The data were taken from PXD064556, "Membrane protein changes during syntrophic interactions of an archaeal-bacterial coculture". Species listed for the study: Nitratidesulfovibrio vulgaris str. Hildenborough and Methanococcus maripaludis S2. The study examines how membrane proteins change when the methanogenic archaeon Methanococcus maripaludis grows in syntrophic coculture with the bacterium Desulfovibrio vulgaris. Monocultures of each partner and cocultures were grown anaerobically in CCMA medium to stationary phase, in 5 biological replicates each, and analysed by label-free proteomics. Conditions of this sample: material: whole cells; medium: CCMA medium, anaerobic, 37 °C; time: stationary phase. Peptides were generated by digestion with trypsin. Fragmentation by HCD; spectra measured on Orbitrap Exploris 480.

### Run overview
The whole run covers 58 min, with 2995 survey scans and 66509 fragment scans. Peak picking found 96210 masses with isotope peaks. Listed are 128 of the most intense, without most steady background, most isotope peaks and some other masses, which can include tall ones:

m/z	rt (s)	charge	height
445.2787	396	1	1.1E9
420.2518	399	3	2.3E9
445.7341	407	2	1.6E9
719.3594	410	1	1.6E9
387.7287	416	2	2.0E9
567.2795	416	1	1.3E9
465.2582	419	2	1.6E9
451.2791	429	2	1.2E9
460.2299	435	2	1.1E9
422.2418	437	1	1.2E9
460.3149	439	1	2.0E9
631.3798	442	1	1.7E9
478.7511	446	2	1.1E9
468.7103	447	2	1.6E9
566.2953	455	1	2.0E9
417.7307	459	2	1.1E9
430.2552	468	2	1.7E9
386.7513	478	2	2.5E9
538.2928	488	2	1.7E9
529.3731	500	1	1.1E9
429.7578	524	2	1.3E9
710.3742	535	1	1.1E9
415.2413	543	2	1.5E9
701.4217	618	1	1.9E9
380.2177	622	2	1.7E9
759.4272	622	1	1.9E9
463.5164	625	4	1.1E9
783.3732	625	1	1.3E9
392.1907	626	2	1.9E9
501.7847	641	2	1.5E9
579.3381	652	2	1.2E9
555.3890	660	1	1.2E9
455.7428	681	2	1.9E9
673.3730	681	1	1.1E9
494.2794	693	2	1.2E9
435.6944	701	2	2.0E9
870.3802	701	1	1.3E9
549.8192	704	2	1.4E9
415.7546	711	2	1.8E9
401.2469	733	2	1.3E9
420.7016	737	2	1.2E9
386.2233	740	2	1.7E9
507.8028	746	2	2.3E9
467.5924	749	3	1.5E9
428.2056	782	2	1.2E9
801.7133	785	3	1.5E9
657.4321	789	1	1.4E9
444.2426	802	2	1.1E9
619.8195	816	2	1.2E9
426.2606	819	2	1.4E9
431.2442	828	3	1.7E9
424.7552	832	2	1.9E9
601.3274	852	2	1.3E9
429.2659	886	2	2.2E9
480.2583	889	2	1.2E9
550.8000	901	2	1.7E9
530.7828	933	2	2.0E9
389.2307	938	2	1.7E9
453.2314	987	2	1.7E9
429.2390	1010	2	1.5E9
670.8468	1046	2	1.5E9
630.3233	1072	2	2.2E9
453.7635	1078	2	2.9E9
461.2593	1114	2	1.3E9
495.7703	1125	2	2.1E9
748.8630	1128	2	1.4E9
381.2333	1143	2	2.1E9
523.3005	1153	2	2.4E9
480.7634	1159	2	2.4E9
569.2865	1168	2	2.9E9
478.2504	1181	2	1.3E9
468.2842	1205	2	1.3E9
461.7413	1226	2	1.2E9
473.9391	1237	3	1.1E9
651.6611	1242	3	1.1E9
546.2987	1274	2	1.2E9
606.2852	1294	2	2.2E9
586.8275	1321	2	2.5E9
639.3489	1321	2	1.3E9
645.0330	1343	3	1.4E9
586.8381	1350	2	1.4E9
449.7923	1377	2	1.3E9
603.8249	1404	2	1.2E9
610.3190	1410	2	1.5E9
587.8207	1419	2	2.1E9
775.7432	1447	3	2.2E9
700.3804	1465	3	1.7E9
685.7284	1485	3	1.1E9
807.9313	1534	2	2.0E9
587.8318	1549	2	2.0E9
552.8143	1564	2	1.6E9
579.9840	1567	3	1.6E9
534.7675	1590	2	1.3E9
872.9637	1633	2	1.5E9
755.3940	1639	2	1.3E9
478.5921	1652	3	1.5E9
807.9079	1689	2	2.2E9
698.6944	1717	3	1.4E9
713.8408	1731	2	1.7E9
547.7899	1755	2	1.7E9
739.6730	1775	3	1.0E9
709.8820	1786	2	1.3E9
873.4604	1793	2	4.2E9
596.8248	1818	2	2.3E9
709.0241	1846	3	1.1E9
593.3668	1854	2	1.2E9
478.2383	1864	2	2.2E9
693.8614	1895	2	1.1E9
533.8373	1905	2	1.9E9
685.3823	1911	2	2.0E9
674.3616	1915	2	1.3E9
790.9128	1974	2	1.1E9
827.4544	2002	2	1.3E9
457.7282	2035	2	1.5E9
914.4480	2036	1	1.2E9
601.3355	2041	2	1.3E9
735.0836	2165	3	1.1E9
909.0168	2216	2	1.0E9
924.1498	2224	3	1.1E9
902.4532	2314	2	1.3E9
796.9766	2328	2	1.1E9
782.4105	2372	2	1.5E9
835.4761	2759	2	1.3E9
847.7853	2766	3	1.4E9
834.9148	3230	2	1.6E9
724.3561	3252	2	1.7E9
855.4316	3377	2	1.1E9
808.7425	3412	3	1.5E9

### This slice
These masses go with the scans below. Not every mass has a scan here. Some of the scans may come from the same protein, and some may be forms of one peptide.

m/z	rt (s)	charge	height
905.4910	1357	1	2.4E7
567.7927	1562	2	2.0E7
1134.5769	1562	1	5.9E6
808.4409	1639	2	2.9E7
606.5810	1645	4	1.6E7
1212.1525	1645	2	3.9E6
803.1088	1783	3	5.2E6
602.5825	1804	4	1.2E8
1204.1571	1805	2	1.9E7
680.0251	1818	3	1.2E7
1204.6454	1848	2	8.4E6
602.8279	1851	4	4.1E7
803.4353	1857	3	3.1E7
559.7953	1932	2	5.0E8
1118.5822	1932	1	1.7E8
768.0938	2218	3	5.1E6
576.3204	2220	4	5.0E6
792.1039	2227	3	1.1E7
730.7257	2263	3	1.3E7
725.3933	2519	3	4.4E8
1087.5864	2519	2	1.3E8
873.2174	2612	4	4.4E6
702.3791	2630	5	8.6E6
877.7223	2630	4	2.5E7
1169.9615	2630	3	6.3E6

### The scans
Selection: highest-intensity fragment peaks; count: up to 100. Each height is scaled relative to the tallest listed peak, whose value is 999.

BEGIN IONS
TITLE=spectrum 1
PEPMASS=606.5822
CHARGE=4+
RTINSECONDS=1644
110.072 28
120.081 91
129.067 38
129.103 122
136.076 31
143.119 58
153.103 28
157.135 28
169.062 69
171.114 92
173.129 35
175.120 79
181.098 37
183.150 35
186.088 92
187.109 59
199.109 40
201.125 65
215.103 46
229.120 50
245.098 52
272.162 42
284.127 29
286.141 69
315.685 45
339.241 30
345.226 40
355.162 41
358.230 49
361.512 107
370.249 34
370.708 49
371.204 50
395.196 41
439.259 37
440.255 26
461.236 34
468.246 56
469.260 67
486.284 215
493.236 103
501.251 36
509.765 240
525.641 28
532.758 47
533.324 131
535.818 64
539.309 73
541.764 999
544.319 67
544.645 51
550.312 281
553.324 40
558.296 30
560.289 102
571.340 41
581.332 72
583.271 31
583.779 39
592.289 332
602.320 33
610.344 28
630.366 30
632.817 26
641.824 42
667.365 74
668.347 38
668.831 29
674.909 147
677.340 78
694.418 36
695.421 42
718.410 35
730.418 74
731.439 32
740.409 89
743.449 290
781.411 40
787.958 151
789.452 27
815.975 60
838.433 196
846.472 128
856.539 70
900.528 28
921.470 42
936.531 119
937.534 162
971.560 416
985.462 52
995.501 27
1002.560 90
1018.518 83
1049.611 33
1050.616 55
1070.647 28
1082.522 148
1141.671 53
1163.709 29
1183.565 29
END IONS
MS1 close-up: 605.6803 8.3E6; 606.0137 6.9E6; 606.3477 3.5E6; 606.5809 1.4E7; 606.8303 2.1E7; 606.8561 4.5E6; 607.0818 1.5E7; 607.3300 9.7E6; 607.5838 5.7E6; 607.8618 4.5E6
Possible sequences:
1. AGIKYPLIDVAVTPM(+15.99)GNGAGHAVR, near certain, 99%
Protein: Tetrahydromethanopterin S-methyltransferase subunit H (mtrH, Q6LWY7, Methanococcus maripaludis)
Peak annotations: 175.120 (y1), 345.226 (y3), 539.309 (y5), 610.344 (y6), 667.365 (y7), 781.411 (y8), 838.433 (y9), 985.462 (y10), 493.236 (y10++), 1082.522 (y11), 541.764 (y11++), 361.512 (y11+++), 1183.565 (y12), 592.289 (y12++), 395.196 (y12+++), 641.824 (y13++), 677.340 (y14++), 129.067 (b2), 370.249 (b4), 630.366 (b6), 315.685 (b6++), 743.449 (b7), 856.539 (b8), 971.560 (b9), 486.284 (b9++), 535.818 (b10++), 1141.671 (b11), 571.340 (b11++), 921.470 (y10-CH4SO), 461.236 (y10-CH4SO++), 509.765 (y11-CH4SO++), 560.289 (y12-CH4SO++), 583.779 (y12-NH3++), 632.817 (y13-H2O++), 668.831 (y14-NH3++), 1018.518 (y20-H2O++), 602.320 (precursor-NH3++++), 143.119 (internal GI-CO), 171.114 (internal GI), 173.129 (internal VT-CO), 181.098 (internal TP-H2O), 186.088 (internal GAG), 187.109 (internal DV-CO), 199.109 (internal TP), 201.125 (internal VT), 215.103 (internal DV), 229.120 (internal ID), 245.098 (internal PM(+15.99)), 272.162 (internal AVT), 286.141 (internal DVA), 439.259 (internal PLID), 110.072 (immonium H), 136.076 (immonium Y)
Further peaks fit a co-eluting peptide: LPGVGALTVTER/2 at m/z 606.86, with 718.410 (y6), 789.452 (y7), 846.472 (y8), 1002.560 (y10)

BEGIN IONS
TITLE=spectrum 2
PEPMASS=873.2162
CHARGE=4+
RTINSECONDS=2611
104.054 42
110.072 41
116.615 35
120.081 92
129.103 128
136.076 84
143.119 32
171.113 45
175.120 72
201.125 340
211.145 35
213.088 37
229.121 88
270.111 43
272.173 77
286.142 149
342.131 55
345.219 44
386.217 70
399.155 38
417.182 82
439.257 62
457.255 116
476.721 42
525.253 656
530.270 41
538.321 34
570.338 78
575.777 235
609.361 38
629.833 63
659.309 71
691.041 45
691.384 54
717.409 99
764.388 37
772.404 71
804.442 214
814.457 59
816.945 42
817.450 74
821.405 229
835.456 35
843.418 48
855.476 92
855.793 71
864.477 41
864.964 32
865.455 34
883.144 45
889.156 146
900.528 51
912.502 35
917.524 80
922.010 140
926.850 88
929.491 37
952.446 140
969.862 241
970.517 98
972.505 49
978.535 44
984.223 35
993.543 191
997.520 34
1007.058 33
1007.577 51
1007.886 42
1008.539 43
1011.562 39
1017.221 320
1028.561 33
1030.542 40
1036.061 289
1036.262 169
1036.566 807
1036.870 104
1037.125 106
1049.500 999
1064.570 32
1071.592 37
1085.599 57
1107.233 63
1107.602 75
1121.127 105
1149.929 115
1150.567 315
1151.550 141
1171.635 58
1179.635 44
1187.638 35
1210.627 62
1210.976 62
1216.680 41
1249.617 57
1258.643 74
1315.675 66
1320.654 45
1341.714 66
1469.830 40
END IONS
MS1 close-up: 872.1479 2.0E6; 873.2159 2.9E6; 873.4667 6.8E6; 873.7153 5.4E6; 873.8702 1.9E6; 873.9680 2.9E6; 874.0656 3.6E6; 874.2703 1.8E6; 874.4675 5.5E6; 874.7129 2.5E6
Possible sequences:
1. DIGMLELAEKAGIKYPLIDVAVTPMGN(-17.03)GAGHAVR, likely, 65%
Protein: Tetrahydromethanopterin S-methyltransferase subunit H (mtrH, Q6LWY7, Methanococcus maripaludis), if the peptide is right
Peak annotations: 175.120 (y1), 764.388 (y8), 821.405 (y9), 952.446 (y10), 476.721 (y10++), 1049.500 (y11), 525.253 (y11++), 575.777 (y12++), 1249.617 (y13), 1320.654 (y14), 929.491 (y19++), 883.144 (y26+++), 229.121 (b2), 286.142 (b3), 417.182 (b4), 530.270 (b5), 659.309 (b6), 772.404 (b7), 1341.714 (b13), 816.945 (b15++), 922.010 (b17++), 1036.061 (b19++), 691.041 (b19+++), 1085.599 (b20++), 1121.127 (b21++), 814.457 (b23+++), 1210.627 (b12-H2O), 201.125 (a2), 143.119 (internal IG-CO), 171.113 (internal IG), 211.145 (internal PL), 439.257 (internal PLID), 609.361 (internal PLIDVA), 104.054 (immonium M), 110.072 (immonium H), 136.076 (immonium Y), 817.450 (b15++ iso1)

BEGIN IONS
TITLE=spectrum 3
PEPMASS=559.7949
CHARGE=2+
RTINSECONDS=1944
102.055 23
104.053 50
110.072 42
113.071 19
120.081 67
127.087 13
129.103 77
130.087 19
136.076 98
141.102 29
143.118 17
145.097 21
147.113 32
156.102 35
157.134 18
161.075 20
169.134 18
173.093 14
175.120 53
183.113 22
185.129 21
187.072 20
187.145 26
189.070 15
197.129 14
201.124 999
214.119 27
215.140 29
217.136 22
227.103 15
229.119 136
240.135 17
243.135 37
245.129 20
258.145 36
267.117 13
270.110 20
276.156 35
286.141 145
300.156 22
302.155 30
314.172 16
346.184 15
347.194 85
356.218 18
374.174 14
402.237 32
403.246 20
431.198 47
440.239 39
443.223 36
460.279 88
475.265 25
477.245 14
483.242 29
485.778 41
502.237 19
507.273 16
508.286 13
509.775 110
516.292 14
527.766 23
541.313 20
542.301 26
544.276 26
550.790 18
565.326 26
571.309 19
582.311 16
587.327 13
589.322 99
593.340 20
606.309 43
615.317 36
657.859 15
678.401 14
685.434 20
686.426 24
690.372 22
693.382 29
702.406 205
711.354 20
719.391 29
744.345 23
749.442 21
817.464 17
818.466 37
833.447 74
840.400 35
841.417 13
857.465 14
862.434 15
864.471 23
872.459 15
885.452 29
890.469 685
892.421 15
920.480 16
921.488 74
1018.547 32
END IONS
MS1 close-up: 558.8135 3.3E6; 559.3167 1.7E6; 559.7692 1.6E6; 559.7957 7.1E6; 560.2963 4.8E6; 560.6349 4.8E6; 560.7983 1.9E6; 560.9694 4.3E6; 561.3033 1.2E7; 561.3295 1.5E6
Possible sequences:
1. DIGMLELAEK, near certain, 99%
Protein: Tetrahydromethanopterin S-methyltransferase subunit H (mtrH, Q6LWY7, Methanococcus maripaludis)
Peak annotations: 147.113 (y1), 276.156 (y2), 347.194 (y3), 460.279 (y4), 589.322 (y5), 702.406 (y6), 833.447 (y7), 890.469 (y8), 229.119 (b2), 286.141 (b3), 129.103 (y1-H2O), 130.087 (y1-NH3), 571.309 (y5-H2O), 872.459 (y8-H2O), 201.124 (a2), 258.145 (a3), 550.790 (precursor-H2O++), 157.134 (internal LA-CO), 161.075 (internal GM-CO), 185.129 (internal LA), 189.070 (internal GM), 215.140 (internal LE-CO), 243.135 (internal LE), 302.155 (internal IGM), 314.172 (internal ELA), 356.218 (internal LEL), 374.174 (internal MLE), 431.198 (internal GMLE), 102.055 (immonium E), 104.053 (immonium M)
Further peaks fit a co-eluting peptide: TAFKVADEVLMNSVR/3 at m/z 560.63, with 173.093 (b2), 175.120 (y1), 475.265 (y4), 606.309 (y5), 719.391 (y6), 862.434 (b8)

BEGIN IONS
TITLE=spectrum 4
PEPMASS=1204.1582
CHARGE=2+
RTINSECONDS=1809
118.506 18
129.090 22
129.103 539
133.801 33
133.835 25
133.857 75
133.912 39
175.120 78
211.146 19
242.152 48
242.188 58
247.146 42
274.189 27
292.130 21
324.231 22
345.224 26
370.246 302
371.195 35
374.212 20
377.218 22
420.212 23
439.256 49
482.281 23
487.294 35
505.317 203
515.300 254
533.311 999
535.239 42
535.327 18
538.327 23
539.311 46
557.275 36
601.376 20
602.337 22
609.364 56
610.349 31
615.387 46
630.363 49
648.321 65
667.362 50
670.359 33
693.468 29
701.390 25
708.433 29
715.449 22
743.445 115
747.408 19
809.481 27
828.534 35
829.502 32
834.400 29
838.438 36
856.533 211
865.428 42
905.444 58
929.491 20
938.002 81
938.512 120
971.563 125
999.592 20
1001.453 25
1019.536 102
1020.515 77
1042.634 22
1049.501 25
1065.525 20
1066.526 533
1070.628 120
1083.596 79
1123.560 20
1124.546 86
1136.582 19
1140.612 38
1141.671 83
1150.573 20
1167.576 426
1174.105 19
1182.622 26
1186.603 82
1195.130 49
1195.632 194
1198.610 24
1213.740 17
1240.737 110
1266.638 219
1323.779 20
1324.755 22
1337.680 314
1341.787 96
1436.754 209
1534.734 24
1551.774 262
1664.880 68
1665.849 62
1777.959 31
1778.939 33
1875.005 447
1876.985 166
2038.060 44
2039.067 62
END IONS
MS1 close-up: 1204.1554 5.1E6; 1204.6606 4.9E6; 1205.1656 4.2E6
Compared with scan 1, this peptide measures about 16.00 Da lighter. Recurring here: scan 1's b9, b11, y1, y3, y5, y6, y7 and y9. Moved by the same mass: that scan's y11 to 1066.526, y12 to 1167.576.
Possible sequences:
1. AGIKYPLIDVAVTPMGNGAGHAVR, near certain, 99%
Protein: Tetrahydromethanopterin S-methyltransferase subunit H (mtrH, Q6LWY7, Methanococcus maripaludis)
Peak annotations: 175.120 (y1), 274.189 (y2), 345.224 (y3), 482.281 (y4), 539.311 (y5), 610.349 (y6), 667.362 (y7), 838.438 (y9), 1066.526 (y11), 1167.576 (y12), 1266.638 (y13), 1337.680 (y14), 1436.754 (y15), 1551.774 (y16), 1664.880 (y17), 1777.959 (y18), 1875.005 (y19), 938.002 (y19++), 2038.060 (y20), 1019.536 (y20++), 1083.596 (y21++), 242.152 (b3), 370.246 (b4), 533.311 (b5), 630.363 (b6), 743.445 (b7), 856.533 (b8), 971.563 (b9), 1070.628 (b10), 1141.671 (b11), 1240.737 (b12), 1341.787 (b13), 1049.501 (y11-NH3), 1534.734 (y16-NH3), 929.491 (y19-NH3++), 515.300 (b5-H2O), 1323.779 (b13-H2O), 1324.755 (b13-NH3), 505.317 (a5), 715.449 (a7), 828.534 (a8), 1042.634 (a10), 1195.130 (precursor-H2O++), 1195.632 (precursor-NH3++), 211.146 (internal PL), 242.188 (internal IK), 324.231 (internal PLI), 374.212 (internal YPL), 439.256 (internal PLID), 487.294 (internal YPLI), 538.327 (internal PLIDV), 609.364 (internal PLIDVA), 938.512 (y19++ iso1), 2039.067 (y20 iso1)

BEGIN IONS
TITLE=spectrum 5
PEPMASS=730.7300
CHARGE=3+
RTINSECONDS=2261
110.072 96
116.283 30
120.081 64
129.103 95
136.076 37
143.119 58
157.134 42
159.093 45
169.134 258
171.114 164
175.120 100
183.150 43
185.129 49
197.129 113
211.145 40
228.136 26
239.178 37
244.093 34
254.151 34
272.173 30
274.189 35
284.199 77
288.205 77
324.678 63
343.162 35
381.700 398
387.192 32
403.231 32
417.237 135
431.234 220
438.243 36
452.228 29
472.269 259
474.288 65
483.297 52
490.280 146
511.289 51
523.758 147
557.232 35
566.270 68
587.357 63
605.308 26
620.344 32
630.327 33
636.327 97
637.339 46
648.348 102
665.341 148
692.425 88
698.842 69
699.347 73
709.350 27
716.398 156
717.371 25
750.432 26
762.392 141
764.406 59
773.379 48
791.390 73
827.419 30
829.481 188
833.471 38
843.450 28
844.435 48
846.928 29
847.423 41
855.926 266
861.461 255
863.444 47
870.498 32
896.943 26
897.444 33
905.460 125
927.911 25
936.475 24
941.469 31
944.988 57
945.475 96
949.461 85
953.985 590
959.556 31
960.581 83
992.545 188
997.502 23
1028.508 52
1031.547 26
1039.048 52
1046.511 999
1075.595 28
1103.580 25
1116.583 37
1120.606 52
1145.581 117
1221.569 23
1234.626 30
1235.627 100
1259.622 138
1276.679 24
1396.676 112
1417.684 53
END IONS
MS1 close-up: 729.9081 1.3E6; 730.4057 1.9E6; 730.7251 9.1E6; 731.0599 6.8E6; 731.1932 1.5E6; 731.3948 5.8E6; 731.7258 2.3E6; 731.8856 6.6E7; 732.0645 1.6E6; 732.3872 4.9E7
Possible sequences:
1. LGLPVGSGIHNVPSAWDW(+15.99)LR, likely, 75%
Protein: Tetrahydromethanopterin S-methyltransferase subunit H (mtrH, Q6LWY7, Methanococcus maripaludis), if the peptide is right
Peak annotations: 175.120 (y1), 288.205 (y2), 490.280 (y3), 605.308 (y4), 791.390 (y5), 949.461 (y7), 1046.511 (y8), 523.758 (y8++), 1145.581 (y9), 1259.622 (y10), 1396.676 (y11), 698.842 (y11++), 827.419 (y14++), 855.926 (y15++), 905.460 (y16++), 953.985 (y17++), 636.327 (y17+++), 1039.048 (y19++), 171.114 (b2), 284.199 (b3), 472.269 (y3-H2O), 773.379 (y5-H2O), 387.192 (y5-H2O++), 1028.508 (y8-H2O), 846.928 (y15-H2O++), 896.943 (y16-NH3++), 944.988 (y17-H2O++), 945.475 (y17-NH3++), 143.119 (a2), 169.134 (internal PV-CO), 183.150 (internal LP-CO), 197.129 (internal PV), 211.145 (internal LP), 254.151 (internal PVG), 511.289 (internal PVGSGI), 110.072 (immonium H), 159.093 (immonium W), 699.347 (y11++ iso1), 847.423 (y15-H2O++ iso1), 897.444 (y16-NH3++ iso1)

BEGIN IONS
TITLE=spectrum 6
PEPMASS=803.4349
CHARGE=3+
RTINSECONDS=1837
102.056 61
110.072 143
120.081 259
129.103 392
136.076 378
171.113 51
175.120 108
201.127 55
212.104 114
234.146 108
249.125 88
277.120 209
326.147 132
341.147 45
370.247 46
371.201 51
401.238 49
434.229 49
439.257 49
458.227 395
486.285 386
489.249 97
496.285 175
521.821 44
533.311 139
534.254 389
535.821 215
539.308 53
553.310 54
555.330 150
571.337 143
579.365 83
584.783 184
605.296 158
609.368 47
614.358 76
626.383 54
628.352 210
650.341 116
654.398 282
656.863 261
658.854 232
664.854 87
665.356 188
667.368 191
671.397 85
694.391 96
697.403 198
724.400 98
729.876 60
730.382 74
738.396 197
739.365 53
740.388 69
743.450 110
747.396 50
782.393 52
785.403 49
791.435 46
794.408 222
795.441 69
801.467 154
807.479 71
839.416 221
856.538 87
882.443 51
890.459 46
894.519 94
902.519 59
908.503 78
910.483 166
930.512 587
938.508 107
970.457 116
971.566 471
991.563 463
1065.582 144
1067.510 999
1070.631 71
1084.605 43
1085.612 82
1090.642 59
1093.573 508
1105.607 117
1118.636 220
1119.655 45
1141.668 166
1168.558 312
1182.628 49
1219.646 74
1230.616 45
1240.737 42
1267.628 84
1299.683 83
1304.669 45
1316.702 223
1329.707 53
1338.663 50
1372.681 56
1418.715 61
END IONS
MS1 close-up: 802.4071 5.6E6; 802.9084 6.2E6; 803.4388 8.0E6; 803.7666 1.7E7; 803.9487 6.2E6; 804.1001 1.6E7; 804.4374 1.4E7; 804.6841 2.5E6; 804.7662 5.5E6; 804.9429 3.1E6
Compared with scan 4, the neutral mass is about 0.98 Da heavier. Recurring here: scan 4's b8, b9, b10, b11, b12, y1, y5 and y7. Shifted by that mass: scan 4's y9 to 839.416, y11 to 1067.510, y12 to 1168.558, y13 to 1267.628, y14 to 1338.663.
Possible sequences:
1. AGIKYPLIDVAVTPMGN(+0.98)GAGHAVR, near certain, 99%
Protein: Tetrahydromethanopterin S-methyltransferase subunit H (mtrH, Q6LWY7, Methanococcus maripaludis)
Peak annotations: 175.120 (y1), 539.308 (y5), 667.368 (y7), 782.393 (y8), 839.416 (y9), 970.457 (y10), 1067.510 (y11), 534.254 (y11++), 1168.558 (y12), 584.783 (y12++), 1267.628 (y13), 1338.663 (y14), 370.247 (b4), 533.311 (b5), 743.450 (b7), 856.538 (b8), 971.566 (b9), 486.285 (b9++), 1070.631 (b10), 535.821 (b10++), 1141.668 (b11), 571.337 (b11++), 1240.737 (b12), 671.397 (b13++), 650.341 (y7-NH3), 439.257 (internal PLID), 609.368 (internal PLIDVA), 110.072 (immonium H), 136.076 (immonium Y)

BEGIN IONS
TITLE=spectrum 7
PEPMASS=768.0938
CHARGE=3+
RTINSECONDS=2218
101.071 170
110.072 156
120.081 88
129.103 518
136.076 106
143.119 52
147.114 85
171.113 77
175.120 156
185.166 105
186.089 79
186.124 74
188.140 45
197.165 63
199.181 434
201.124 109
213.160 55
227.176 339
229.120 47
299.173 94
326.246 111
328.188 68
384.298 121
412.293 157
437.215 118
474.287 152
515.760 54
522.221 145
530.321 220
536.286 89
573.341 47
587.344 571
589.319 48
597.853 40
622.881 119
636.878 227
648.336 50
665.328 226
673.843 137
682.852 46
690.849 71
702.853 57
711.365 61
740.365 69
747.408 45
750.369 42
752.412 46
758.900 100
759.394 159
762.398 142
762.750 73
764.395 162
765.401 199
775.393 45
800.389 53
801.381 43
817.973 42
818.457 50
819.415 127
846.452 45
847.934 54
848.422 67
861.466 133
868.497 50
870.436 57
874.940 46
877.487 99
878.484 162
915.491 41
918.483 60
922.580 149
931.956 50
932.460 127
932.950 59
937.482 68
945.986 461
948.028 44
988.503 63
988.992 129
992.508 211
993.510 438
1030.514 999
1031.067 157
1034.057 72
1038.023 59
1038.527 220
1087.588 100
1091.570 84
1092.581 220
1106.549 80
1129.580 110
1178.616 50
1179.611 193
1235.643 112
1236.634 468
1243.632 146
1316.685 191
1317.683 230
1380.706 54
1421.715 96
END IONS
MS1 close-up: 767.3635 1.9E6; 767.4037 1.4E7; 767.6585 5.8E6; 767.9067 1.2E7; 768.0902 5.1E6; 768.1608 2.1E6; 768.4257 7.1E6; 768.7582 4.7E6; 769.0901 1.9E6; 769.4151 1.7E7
Possible sequences:
1. KLGLPVGSGIHNVPSAWDWLR, near certain, 99%
Protein: Tetrahydromethanopterin S-methyltransferase subunit H (mtrH, Q6LWY7, Methanococcus maripaludis)
Peak annotations: 175.120 (y1), 474.287 (y3), 589.319 (y4), 775.393 (y5), 1030.514 (y8), 515.760 (y8++), 1129.580 (y9), 1243.632 (y10), 1380.706 (y11), 690.849 (y11++), 819.415 (y14++), 847.934 (y15++), 945.986 (y17++), 1087.588 (y20++), 412.293 (b4), 922.580 (b10), 530.321 (b11++), 587.344 (b12++), 636.878 (b13++), 937.482 (y17-NH3++), 384.298 (a4), 110.072 (immonium H)

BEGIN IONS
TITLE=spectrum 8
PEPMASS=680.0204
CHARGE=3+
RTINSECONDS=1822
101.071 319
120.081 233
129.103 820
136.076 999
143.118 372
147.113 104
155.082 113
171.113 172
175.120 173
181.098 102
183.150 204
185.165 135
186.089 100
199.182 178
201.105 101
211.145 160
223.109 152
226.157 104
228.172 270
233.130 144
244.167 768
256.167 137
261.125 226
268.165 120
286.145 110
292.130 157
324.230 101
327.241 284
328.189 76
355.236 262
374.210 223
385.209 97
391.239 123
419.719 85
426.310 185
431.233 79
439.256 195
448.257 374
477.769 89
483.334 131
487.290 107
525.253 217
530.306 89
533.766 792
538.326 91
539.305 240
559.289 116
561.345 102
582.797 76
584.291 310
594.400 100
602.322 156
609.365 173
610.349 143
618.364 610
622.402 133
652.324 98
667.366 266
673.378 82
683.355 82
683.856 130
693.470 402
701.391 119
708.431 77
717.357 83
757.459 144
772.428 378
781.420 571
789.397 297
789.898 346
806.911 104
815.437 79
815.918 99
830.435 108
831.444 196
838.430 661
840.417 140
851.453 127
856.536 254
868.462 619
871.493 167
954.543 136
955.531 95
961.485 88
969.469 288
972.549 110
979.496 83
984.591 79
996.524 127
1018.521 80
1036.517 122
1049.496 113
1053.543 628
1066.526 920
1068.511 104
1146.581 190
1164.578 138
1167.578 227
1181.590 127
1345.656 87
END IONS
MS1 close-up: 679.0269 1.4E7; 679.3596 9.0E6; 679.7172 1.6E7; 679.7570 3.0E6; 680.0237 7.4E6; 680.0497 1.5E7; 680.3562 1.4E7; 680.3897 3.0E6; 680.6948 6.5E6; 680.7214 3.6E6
Against scan 4, the neutral mass is about 369.26 Da lighter. Shared peaks include that scan's y1, y5, y6, y7, y9, y11 and y12. Moved by the same mass: that scan's b12 to 871.493 (b8 here).
Possible sequences:
1. YPLIDVAVTPMGNGAGHAVR, very likely, 90%
Protein: Tetrahydromethanopterin S-methyltransferase subunit H (mtrH, Q6LWY7, Methanococcus maripaludis)
Peak annotations: 175.120 (y1), 539.305 (y5), 610.349 (y6), 667.366 (y7), 838.430 (y9), 419.719 (y9++), 969.469 (y10), 1066.526 (y11), 533.766 (y11++), 1167.578 (y12), 584.291 (y12++), 261.125 (b2), 374.210 (b3), 487.290 (b4), 602.322 (b5), 701.391 (b6), 772.428 (b7), 871.493 (b8), 972.549 (b9), 1049.496 (y11-NH3), 525.253 (y11-NH3++), 954.543 (b9-H2O), 233.130 (a2), 186.089 (internal GAG), 324.230 (internal PLI), 328.189 (internal IDV), 385.209 (internal DVAV), 439.256 (internal PLID), 538.326 (internal PLIDV), 609.365 (internal PLIDVA), 136.076 (immonium Y)
Further peaks fit a co-eluting peptide: VKVVGPLYQGQSYGIGFPK/3 at m/z 679.71, with 147.113 (y1), 228.172 (b2), 244.167 (y2), 327.241 (b3), 391.239 (y3), 426.310 (b4), 448.257 (y4), 483.334 (b5), 561.345 (y5), 618.364 (y6), 693.470 (b7), 856.536 (b8), 868.462 (y8), 984.591 (b9), 996.524 (y9), 1053.543 (y10)

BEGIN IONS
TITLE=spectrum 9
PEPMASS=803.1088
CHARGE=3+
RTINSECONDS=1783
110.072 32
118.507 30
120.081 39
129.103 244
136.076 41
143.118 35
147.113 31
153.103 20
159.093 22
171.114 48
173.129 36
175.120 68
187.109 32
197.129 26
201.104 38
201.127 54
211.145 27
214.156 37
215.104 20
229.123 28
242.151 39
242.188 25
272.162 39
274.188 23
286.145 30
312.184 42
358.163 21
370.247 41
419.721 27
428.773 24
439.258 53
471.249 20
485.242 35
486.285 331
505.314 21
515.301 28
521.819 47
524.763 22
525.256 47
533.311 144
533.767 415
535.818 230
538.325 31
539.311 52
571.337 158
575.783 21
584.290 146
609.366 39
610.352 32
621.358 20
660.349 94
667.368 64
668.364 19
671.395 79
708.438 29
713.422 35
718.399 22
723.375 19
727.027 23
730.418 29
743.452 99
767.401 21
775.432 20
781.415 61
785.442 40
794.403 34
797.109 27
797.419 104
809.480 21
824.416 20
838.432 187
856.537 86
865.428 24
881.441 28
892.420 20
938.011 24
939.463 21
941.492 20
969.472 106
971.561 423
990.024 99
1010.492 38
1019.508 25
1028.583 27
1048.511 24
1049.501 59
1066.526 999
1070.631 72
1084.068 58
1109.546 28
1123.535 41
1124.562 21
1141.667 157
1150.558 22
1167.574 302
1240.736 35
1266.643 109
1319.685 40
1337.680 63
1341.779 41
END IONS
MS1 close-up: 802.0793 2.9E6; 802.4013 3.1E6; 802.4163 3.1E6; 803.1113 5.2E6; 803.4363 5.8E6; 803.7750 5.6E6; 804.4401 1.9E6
The same neutral mass as scan 4, at another charge and at about the same time. Recurring here: that scan's y5, y7, y9, y11, y12, y13, y14 and y19++.
Possible sequences:
1. AGIKYPLIDVAVTPMGNGAGHAVR, near certain, 99%
Protein: Tetrahydromethanopterin S-methyltransferase subunit H (mtrH, Q6LWY7, Methanococcus maripaludis)
Peak annotations: 175.120 (y1), 274.188 (y2), 539.311 (y5), 667.368 (y7), 781.415 (y8), 838.432 (y9), 419.721 (y9++), 969.472 (y10), 485.242 (y10++), 1066.526 (y11), 533.767 (y11++), 1167.574 (y12), 584.290 (y12++), 1266.643 (y13), 1337.680 (y14), 938.011 (y19++), 242.151 (b3), 370.247 (b4), 533.311 (b5), 743.452 (b7), 856.537 (b8), 428.773 (b8++), 971.561 (b9), 486.285 (b9++), 1070.631 (b10), 535.818 (b10++), 1141.667 (b11), 571.337 (b11++), 1240.736 (b12), 1341.779 (b13), 671.395 (b13++), 785.442 (b15++), 1049.501 (y11-NH3), 525.256 (y11-NH3++), 1150.558 (y12-NH3), 575.783 (y12-NH3++), 824.416 (y17-NH3++), 515.301 (b5-H2O), 214.156 (a3), 505.314 (a5), 797.109 (precursor-H2O+++), 143.118 (internal GI-CO), 171.114 (internal GI), 187.109 (internal DV-CO), 211.145 (internal PL), 215.104 (internal DV), 242.188 (internal IK), 272.162 (internal AVT), 439.258 (internal PLID), 538.325 (internal PLIDV), 609.366 (internal PLIDVA), 110.072 (immonium H), 136.076 (immonium Y)

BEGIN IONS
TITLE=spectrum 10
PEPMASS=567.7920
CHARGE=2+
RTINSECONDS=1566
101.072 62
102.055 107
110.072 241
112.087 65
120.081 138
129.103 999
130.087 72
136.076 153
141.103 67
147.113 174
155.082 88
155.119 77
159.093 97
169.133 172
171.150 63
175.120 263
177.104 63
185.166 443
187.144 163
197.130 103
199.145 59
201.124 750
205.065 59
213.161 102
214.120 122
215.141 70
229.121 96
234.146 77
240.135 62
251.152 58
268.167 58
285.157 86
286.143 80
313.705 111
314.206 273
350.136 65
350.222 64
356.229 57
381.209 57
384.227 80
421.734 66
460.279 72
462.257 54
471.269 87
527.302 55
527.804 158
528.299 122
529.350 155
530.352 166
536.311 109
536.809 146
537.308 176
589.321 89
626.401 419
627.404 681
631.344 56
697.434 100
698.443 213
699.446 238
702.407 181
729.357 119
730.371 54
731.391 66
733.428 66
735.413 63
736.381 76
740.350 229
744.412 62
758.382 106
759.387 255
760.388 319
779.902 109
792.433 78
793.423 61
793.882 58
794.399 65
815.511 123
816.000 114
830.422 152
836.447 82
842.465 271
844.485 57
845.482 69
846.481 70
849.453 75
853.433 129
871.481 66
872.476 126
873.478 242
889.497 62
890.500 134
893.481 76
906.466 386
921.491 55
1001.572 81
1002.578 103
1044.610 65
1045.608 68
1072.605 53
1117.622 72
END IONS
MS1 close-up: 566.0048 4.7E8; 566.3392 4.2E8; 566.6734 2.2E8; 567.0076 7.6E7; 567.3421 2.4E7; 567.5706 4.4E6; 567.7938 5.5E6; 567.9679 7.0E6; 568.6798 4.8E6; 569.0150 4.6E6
Compared with scan 3, the neutral mass is about 15.99 Da heavier. Shared peaks include scan 3's b2, b3, y1, y4, y5 and y6. Shifted by that mass: that scan's y7 to 849.453, y8 to 906.466.
Possible sequences:
1. DIGM(+15.99)LELAEK, very likely, 90%
Protein: Tetrahydromethanopterin S-methyltransferase subunit H (mtrH, Q6LWY7, Methanococcus maripaludis)
Peak annotations: 147.113 (y1), 460.279 (y4), 589.321 (y5), 702.407 (y6), 849.453 (y7), 906.466 (y8), 229.121 (b2), 286.143 (b3), 129.103 (y1-H2O), 130.087 (y1-NH3), 842.465 (y8-CH4SO), 201.124 (a2), 102.055 (immonium E)

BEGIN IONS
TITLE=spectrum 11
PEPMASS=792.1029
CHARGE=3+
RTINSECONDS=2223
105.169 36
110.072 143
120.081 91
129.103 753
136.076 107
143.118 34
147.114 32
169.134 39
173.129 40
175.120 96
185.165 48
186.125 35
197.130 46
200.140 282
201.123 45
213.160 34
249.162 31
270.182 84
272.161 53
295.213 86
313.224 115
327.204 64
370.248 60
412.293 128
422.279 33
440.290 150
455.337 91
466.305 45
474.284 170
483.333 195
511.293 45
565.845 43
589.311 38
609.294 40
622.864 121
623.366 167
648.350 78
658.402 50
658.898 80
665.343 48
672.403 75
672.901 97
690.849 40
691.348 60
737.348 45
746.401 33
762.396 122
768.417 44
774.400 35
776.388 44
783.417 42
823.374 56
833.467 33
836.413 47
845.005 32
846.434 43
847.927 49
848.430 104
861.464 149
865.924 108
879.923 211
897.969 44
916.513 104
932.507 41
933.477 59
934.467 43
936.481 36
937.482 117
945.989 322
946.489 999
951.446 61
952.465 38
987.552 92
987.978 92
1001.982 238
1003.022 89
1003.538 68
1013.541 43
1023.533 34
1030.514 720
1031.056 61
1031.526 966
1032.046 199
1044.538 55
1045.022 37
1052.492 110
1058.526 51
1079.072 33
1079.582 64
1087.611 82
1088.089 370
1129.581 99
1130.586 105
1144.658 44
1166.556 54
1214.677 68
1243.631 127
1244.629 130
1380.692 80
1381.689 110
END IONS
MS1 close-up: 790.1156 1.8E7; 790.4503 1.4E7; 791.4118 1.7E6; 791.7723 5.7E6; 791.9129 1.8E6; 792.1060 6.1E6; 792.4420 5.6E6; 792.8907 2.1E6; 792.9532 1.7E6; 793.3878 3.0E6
Against scan 7, this peptide measures about 72.03 Da heavier. Recurring here: scan 7's y1, y3, y4, y8 and y9. Moved by the same mass, divided by the ion's charge: that scan's b12++ to 623.366 (b13++ here), b13++ to 672.901 (b14++ here).
Possible sequences:
1. AKLGLPVGSGIHN(+0.98)VPSAWDWLR, likely, 65%
2. AKLGLPVGSGIHNVPSAWDWLR at M+1, long shot, 25%
The extra dalton could be deamidation or an isotope peak.
Protein: Tetrahydromethanopterin S-methyltransferase subunit H (mtrH, Q6LWY7, Methanococcus maripaludis)
Peak annotations for the first candidate: 175.120 (y1), 474.284 (y3), 589.311 (y4), 846.434 (y6), 933.477 (y7), 1030.514 (y8), 1129.581 (y9), 1244.629 (y10), 1381.689 (y11), 691.348 (y11++), 776.388 (y13++), 848.430 (y15++), 897.969 (y16++), 946.489 (y17++), 1003.022 (y18++), 1031.526 (y19++), 1088.089 (y20++), 768.417 (y21+++), 200.140 (b2), 313.224 (b3), 370.248 (b4), 483.333 (b5), 565.845 (b12++), 623.366 (b13++), 672.901 (b14++), 937.482 (y17-H2O++), 1079.072 (y20-H2O++), 1079.582 (y20-NH3++), 295.213 (b3-H2O), 466.305 (b5-NH3), 455.337 (a5), 169.134 (internal PV-CO), 197.130 (internal PV), 412.293 (internal KLGL), 511.293 (internal PVGSGI), 110.072 (immonium H), 1130.586 (y9 iso1)

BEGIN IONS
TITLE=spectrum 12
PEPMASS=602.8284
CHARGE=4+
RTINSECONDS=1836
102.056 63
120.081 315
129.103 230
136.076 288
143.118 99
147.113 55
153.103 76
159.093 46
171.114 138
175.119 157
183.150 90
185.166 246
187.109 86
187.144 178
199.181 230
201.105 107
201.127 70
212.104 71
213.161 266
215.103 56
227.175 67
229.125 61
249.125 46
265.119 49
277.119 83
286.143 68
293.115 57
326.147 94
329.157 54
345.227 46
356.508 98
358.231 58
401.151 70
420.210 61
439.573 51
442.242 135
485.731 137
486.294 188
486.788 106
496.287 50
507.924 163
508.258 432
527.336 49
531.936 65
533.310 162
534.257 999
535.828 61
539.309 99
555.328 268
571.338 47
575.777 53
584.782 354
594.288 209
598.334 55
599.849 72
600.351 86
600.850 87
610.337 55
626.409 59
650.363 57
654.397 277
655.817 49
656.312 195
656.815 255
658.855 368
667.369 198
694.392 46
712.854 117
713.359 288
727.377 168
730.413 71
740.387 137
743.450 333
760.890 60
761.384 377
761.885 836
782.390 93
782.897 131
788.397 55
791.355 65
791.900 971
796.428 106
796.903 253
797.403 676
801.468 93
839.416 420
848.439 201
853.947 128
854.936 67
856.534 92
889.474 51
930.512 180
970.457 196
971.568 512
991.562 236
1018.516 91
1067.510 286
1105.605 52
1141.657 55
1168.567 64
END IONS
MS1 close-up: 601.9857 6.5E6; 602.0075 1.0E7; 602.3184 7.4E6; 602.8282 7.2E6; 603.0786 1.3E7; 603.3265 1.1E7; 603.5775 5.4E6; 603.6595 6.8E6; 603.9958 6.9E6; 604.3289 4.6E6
The same neutral mass as scan 6, in a different charge state and at about the same time. The peaks in common include that scan's y7, y8, y9, y10, y11, y11++, y12 and y12++.
Possible sequences:
1. AGIKYPLIDVAVTPMGN(+0.98)GAGHAVR, near certain, 99%
Protein: Tetrahydromethanopterin S-methyltransferase subunit H (mtrH, Q6LWY7, Methanococcus maripaludis)
Peak annotations: 175.119 (y1), 345.227 (y3), 539.309 (y5), 610.337 (y6), 667.369 (y7), 782.390 (y8), 839.416 (y9), 420.210 (y9++), 970.457 (y10), 485.731 (y10++), 1067.510 (y11), 534.257 (y11++), 356.508 (y11+++), 1168.567 (y12), 584.782 (y12++), 533.310 (b5), 743.450 (b7), 856.534 (b8), 971.568 (b9), 1141.657 (b11), 571.338 (b11++), 575.777 (y12-H2O++), 286.143 (internal DVA), 401.151 (internal PMGN(+0.98)), 136.076 (immonium Y)

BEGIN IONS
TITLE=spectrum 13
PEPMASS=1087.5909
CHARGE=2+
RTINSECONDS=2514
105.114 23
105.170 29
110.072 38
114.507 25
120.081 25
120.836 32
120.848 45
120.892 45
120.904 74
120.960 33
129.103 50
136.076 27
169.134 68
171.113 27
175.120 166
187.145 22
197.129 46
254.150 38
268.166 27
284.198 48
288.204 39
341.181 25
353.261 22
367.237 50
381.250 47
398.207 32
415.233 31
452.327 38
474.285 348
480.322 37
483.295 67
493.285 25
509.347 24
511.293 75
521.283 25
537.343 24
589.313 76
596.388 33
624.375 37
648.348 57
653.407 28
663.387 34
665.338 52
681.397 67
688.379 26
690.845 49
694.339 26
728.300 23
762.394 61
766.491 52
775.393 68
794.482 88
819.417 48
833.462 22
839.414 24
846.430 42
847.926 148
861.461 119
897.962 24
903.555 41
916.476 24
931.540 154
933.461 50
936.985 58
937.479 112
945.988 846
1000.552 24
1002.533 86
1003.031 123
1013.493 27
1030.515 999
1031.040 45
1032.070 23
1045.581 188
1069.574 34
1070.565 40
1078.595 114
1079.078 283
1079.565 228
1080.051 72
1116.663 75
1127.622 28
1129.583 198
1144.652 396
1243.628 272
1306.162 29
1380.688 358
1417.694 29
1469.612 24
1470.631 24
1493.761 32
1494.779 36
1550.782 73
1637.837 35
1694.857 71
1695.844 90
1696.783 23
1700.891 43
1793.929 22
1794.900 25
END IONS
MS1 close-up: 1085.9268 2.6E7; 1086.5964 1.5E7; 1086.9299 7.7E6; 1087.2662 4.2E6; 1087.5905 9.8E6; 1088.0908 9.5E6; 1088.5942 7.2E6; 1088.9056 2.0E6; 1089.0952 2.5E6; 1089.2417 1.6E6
Compared with scan 7, the neutral mass is about 128.09 Da lighter. The peaks in common include that scan's y8, y9, y10, y11, y11++, y14++, y15++ and y17++. Moved by the same mass: that scan's b4 to 284.198 (b3 here), b10 to 794.482 (b9 here).
Possible sequences:
1. LGLPVGSGIHNVPSAWDWLR, near certain, 99%
Protein: Tetrahydromethanopterin S-methyltransferase subunit H (mtrH, Q6LWY7, Methanococcus maripaludis)
Peak annotations: 175.120 (y1), 288.204 (y2), 474.285 (y3), 589.313 (y4), 775.393 (y5), 846.430 (y6), 933.461 (y7), 1030.515 (y8), 1129.583 (y9), 1243.628 (y10), 1380.688 (y11), 690.845 (y11++), 1493.761 (y12), 1550.782 (y13), 1637.837 (y14), 819.417 (y14++), 1694.857 (y15), 847.926 (y15++), 1793.929 (y16), 945.988 (y17++), 1002.533 (y18++), 1031.040 (y19++), 171.113 (b2), 284.198 (b3), 381.250 (b4), 480.322 (b5), 537.343 (b6), 624.375 (b7), 681.397 (b8), 794.482 (b9), 931.540 (b10), 1045.581 (b11), 1144.652 (b12), 1700.891 (b17), 1013.493 (y8-NH3), 839.414 (y15-NH3++), 936.985 (y17-H2O++), 937.479 (y17-NH3++), 663.387 (b8-H2O), 1127.622 (b12-NH3), 452.327 (a5), 509.347 (a6), 766.491 (a9), 1116.663 (a12), 1079.078 (precursor-NH3++), 169.134 (internal PV-CO), 197.129 (internal PV), 254.150 (internal PVG), 268.166 (internal GLP), 341.181 (internal PVGS), 367.237 (internal GLPV), 398.207 (internal NVPS), 511.293 (internal PVGSGI), 110.072 (immonium H), 1003.031 (y18++ iso1)

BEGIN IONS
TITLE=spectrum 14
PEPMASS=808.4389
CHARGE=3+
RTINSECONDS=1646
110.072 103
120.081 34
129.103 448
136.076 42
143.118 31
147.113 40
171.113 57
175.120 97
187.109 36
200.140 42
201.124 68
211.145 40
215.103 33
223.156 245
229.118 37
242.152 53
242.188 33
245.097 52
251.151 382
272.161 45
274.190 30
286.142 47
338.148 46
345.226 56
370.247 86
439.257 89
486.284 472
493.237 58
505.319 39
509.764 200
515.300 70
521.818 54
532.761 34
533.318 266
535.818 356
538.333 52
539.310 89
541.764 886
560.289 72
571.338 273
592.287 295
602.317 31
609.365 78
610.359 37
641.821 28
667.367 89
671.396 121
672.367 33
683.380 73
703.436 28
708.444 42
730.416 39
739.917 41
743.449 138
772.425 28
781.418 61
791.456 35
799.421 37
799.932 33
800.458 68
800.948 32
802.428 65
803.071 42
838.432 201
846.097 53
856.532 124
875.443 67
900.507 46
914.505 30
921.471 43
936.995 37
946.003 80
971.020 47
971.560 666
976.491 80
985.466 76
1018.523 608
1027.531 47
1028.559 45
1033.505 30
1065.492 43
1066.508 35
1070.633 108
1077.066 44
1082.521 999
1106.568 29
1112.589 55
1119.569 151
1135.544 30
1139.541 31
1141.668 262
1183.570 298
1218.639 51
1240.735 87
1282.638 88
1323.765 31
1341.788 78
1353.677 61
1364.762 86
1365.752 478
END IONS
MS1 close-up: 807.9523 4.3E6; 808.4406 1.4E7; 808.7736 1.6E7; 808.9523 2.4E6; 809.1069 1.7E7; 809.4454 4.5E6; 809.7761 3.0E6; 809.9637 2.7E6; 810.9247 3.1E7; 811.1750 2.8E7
The same neutral mass as scan 1, at another charge and at about the same time. Recurring here: scan 1's y9, y10, y10++, y11, y11++, y12, y12++ and y13++.
Possible sequences:
1. AGIKYPLIDVAVTPM(+15.99)GNGAGHAVR, near certain, 99%
Protein: Tetrahydromethanopterin S-methyltransferase subunit H (mtrH, Q6LWY7, Methanococcus maripaludis)
Peak annotations: 175.120 (y1), 274.190 (y2), 345.226 (y3), 539.310 (y5), 667.367 (y7), 838.432 (y9), 985.466 (y10), 493.237 (y10++), 1082.521 (y11), 541.764 (y11++), 1183.570 (y12), 592.287 (y12++), 1282.638 (y13), 641.821 (y13++), 1353.677 (y14), 946.003 (y19++), 1027.531 (y20++), 242.152 (b3), 370.247 (b4), 743.449 (b7), 856.532 (b8), 971.560 (b9), 486.284 (b9++), 1070.633 (b10), 535.818 (b10++), 1141.668 (b11), 571.338 (b11++), 1240.735 (b12), 1341.788 (b13), 671.396 (b13++), 921.471 (y10-CH4SO), 1065.492 (y11-NH3), 509.764 (y11-CH4SO++), 1119.569 (y12-CH4SO), 560.289 (y12-CH4SO++), 1218.639 (y13-CH4SO), 936.995 (y19-H2O++), 1018.523 (y20-H2O++), 515.300 (b5-H2O), 1323.765 (b13-H2O), 802.428 (precursor-H2O+++), 143.118 (internal GI-CO), 171.113 (internal GI), 187.109 (internal DV-CO), 201.124 (internal VT), 211.145 (internal PL), 215.103 (internal DV), 229.118 (internal ID), 242.188 (internal IK), 245.097 (internal PM(+15.99)), 272.161 (internal AVT), 286.142 (internal DVA), 439.257 (internal PLID), 609.365 (internal PLIDVA), 110.072 (immonium H), 136.076 (immonium Y)

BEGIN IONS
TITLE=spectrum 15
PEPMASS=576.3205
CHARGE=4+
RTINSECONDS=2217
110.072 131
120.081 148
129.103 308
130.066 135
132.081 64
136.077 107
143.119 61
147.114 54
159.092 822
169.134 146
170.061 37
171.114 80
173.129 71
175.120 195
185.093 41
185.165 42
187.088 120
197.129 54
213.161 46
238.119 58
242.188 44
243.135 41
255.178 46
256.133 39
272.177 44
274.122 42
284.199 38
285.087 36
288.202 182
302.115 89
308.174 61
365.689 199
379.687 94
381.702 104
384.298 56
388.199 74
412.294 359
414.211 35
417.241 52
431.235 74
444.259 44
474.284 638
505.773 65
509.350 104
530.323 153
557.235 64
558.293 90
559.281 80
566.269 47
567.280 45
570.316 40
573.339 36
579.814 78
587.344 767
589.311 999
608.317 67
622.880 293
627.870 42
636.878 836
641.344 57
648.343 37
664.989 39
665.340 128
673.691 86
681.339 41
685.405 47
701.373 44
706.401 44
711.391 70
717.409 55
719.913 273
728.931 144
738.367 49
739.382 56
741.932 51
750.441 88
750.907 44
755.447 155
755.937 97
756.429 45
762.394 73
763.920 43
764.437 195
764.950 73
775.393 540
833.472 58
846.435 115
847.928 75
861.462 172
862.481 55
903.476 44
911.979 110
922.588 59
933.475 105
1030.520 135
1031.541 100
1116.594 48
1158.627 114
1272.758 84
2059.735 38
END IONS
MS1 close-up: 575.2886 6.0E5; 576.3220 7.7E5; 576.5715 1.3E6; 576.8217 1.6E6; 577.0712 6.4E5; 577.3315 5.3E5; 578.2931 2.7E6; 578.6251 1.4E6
The same neutral mass as scan 7, at another charge and at about the same time. Shared peaks include that scan's b12++, b13++, y1, y3, y4, y5, y8 and y15++.
Possible sequences:
1. KLGLPVGSGIHNVPSAWDWLR, near certain, 99%
Protein: Tetrahydromethanopterin S-methyltransferase subunit H (mtrH, Q6LWY7, Methanococcus maripaludis)
Peak annotations: 175.120 (y1), 288.202 (y2), 474.284 (y3), 589.311 (y4), 775.393 (y5), 388.199 (y5++), 846.435 (y6), 933.475 (y7), 1030.520 (y8), 847.928 (y15++), 242.188 (b2), 412.294 (b4), 509.350 (b5), 255.178 (b5++), 922.588 (b10), 530.323 (b11++), 587.344 (b12++), 1272.758 (b13), 636.878 (b13++), 685.405 (b14++), 728.931 (b15++), 764.437 (b16++), 379.687 (y5-NH3++), 627.870 (b13-H2O++), 719.913 (b15-H2O++), 755.937 (b16-NH3++), 384.298 (a4), 143.119 (internal LG-CO), 169.134 (internal PV-CO), 171.114 (internal LG), 185.093 (internal PS), 197.129 (internal PV), 238.119 (internal PSA-H2O), 256.133 (internal PSA), 274.122 (internal WD-CO), 284.199 (internal LGL), 302.115 (internal WD), 308.174 (internal GIH), 557.235 (internal PSAWD), 110.072 (immonium H), 159.092 (immonium W)

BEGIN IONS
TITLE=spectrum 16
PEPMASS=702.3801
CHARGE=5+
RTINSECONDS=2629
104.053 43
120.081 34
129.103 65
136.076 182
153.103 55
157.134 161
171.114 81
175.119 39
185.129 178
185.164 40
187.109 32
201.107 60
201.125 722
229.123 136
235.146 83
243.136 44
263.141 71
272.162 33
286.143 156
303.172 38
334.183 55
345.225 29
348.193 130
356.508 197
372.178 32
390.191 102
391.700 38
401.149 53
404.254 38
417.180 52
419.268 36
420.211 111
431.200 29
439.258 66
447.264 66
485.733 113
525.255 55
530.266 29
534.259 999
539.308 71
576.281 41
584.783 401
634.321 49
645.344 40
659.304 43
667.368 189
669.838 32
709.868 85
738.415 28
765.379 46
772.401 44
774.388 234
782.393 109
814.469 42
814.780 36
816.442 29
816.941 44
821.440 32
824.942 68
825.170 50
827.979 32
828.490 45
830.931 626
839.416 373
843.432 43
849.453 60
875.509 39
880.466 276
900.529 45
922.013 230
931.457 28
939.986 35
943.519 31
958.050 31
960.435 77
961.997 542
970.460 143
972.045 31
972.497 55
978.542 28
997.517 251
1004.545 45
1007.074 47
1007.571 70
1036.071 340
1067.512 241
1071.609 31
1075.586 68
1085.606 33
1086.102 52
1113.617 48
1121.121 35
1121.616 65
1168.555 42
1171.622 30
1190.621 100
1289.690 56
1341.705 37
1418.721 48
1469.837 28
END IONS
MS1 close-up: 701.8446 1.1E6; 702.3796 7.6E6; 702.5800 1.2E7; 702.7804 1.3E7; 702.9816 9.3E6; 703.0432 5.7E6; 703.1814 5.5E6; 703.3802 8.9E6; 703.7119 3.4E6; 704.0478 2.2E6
Compared with scan 12, this peptide measures about 1099.58 Da heavier. Shared peaks include scan 12's y9++, y10, y10++, y11, y11++, y11+++, y12 and y12++. Moved by the same mass, divided by the ion's charge: scan 12's b11++ to 1121.121 (b21++ here).
Possible sequences:
1. DIGMLELAEKAGIKYPLIDVAVTPMGN(+0.98)GAGHAVR, near certain, 99%
Protein: Tetrahydromethanopterin S-methyltransferase subunit H (mtrH, Q6LWY7, Methanococcus maripaludis)
Peak annotations: 175.119 (y1), 345.225 (y3), 539.308 (y5), 667.368 (y7), 334.183 (y7++), 782.393 (y8), 391.700 (y8++), 839.416 (y9), 420.211 (y9++), 970.460 (y10), 485.733 (y10++), 1067.512 (y11), 534.259 (y11++), 356.508 (y11+++), 1168.555 (y12), 584.783 (y12++), 390.191 (y12+++), 634.321 (y13++), 669.838 (y14++), 229.123 (b2), 286.143 (b3), 417.180 (b4), 530.266 (b5), 659.304 (b6), 772.401 (b7), 843.432 (b8), 1171.622 (b11), 1341.705 (b13), 816.941 (b15++), 922.013 (b17++), 978.542 (b18++), 1036.071 (b19++), 1085.606 (b20++), 1121.121 (b21++), 765.379 (y8-NH3), 201.125 (a2), 157.134 (internal LA-CO), 171.114 (internal IG), 185.129 (internal LA), 243.136 (internal LE), 272.162 (internal AVT), 401.149 (internal PMGN(+0.98)), 431.200 (internal GMLE), 439.258 (internal PLID), 104.053 (immonium M), 136.076 (immonium Y), 1086.102 (b20++ iso1), 1121.616 (b21++ iso1)

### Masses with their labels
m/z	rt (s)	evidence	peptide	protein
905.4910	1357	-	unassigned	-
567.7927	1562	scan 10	DIGM(+15.99)LELAEK	mtrH
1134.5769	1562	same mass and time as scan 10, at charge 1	DIGM(+15.99)LELAEK	mtrH
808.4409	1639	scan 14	AGIKYPLIDVAVTPM(+15.99)GNGAGHAVR	mtrH
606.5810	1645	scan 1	AGIKYPLIDVAVTPM(+15.99)GNGAGHAVR	mtrH
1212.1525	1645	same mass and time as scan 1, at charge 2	AGIKYPLIDVAVTPM(+15.99)GNGAGHAVR	mtrH
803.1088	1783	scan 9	AGIKYPLIDVAVTPMGNGAGHAVR	mtrH
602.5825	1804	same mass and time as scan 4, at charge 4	AGIKYPLIDVAVTPMGNGAGHAVR	mtrH
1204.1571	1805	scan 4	AGIKYPLIDVAVTPMGNGAGHAVR	mtrH
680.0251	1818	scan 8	YPLIDVAVTPMGNGAGHAVR	mtrH
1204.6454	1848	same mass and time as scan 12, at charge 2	AGIKYPLIDVAVTPMGN(+0.98)GAGHAVR	mtrH
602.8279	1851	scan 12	AGIKYPLIDVAVTPMGN(+0.98)GAGHAVR	mtrH
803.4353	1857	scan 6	AGIKYPLIDVAVTPMGN(+0.98)GAGHAVR	mtrH
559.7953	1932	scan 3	DIGMLELAEK	mtrH
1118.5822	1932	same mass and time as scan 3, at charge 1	DIGMLELAEK	mtrH
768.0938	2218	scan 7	KLGLPVGSGIHNVPSAWDWLR	mtrH
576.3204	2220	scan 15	KLGLPVGSGIHNVPSAWDWLR	mtrH
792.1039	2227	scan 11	AKLGLPVGSGIHN(+0.98)VPSAWDWLR (uncertain)	mtrH
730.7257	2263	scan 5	LGLPVGSGIHNVPSAWDW(+15.99)LR (uncertain)	mtrH, if the peptide is right
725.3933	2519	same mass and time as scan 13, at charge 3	LGLPVGSGIHNVPSAWDWLR	mtrH
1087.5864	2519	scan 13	LGLPVGSGIHNVPSAWDWLR	mtrH
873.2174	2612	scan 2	DIGMLELAEKAGIKYPLIDVAVTPMGN(-17.03)GAGHAVR (uncertain)	mtrH, if the peptide is right
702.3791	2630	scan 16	DIGMLELAEKAGIKYPLIDVAVTPMGN(+0.98)GAGHAVR	mtrH
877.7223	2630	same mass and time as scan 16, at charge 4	DIGMLELAEKAGIKYPLIDVAVTPMGN(+0.98)GAGHAVR	mtrH
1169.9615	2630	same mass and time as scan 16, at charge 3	DIGMLELAEKAGIKYPLIDVAVTPMGN(+0.98)GAGHAVR	mtrH

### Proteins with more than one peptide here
- Scans 1, 3, 4, 6, 7, 8, 9, 10, 11, 12, 13, 14, 15 and 16: 7 peptides of Tetrahydromethanopterin S-methyltransferase subunit H (mtrH, Q6LWY7, Methanococcus maripaludis). These scans cover residues 177-210 and 217-238 of its 319 residues. Scans 2 and 5 may belong here too.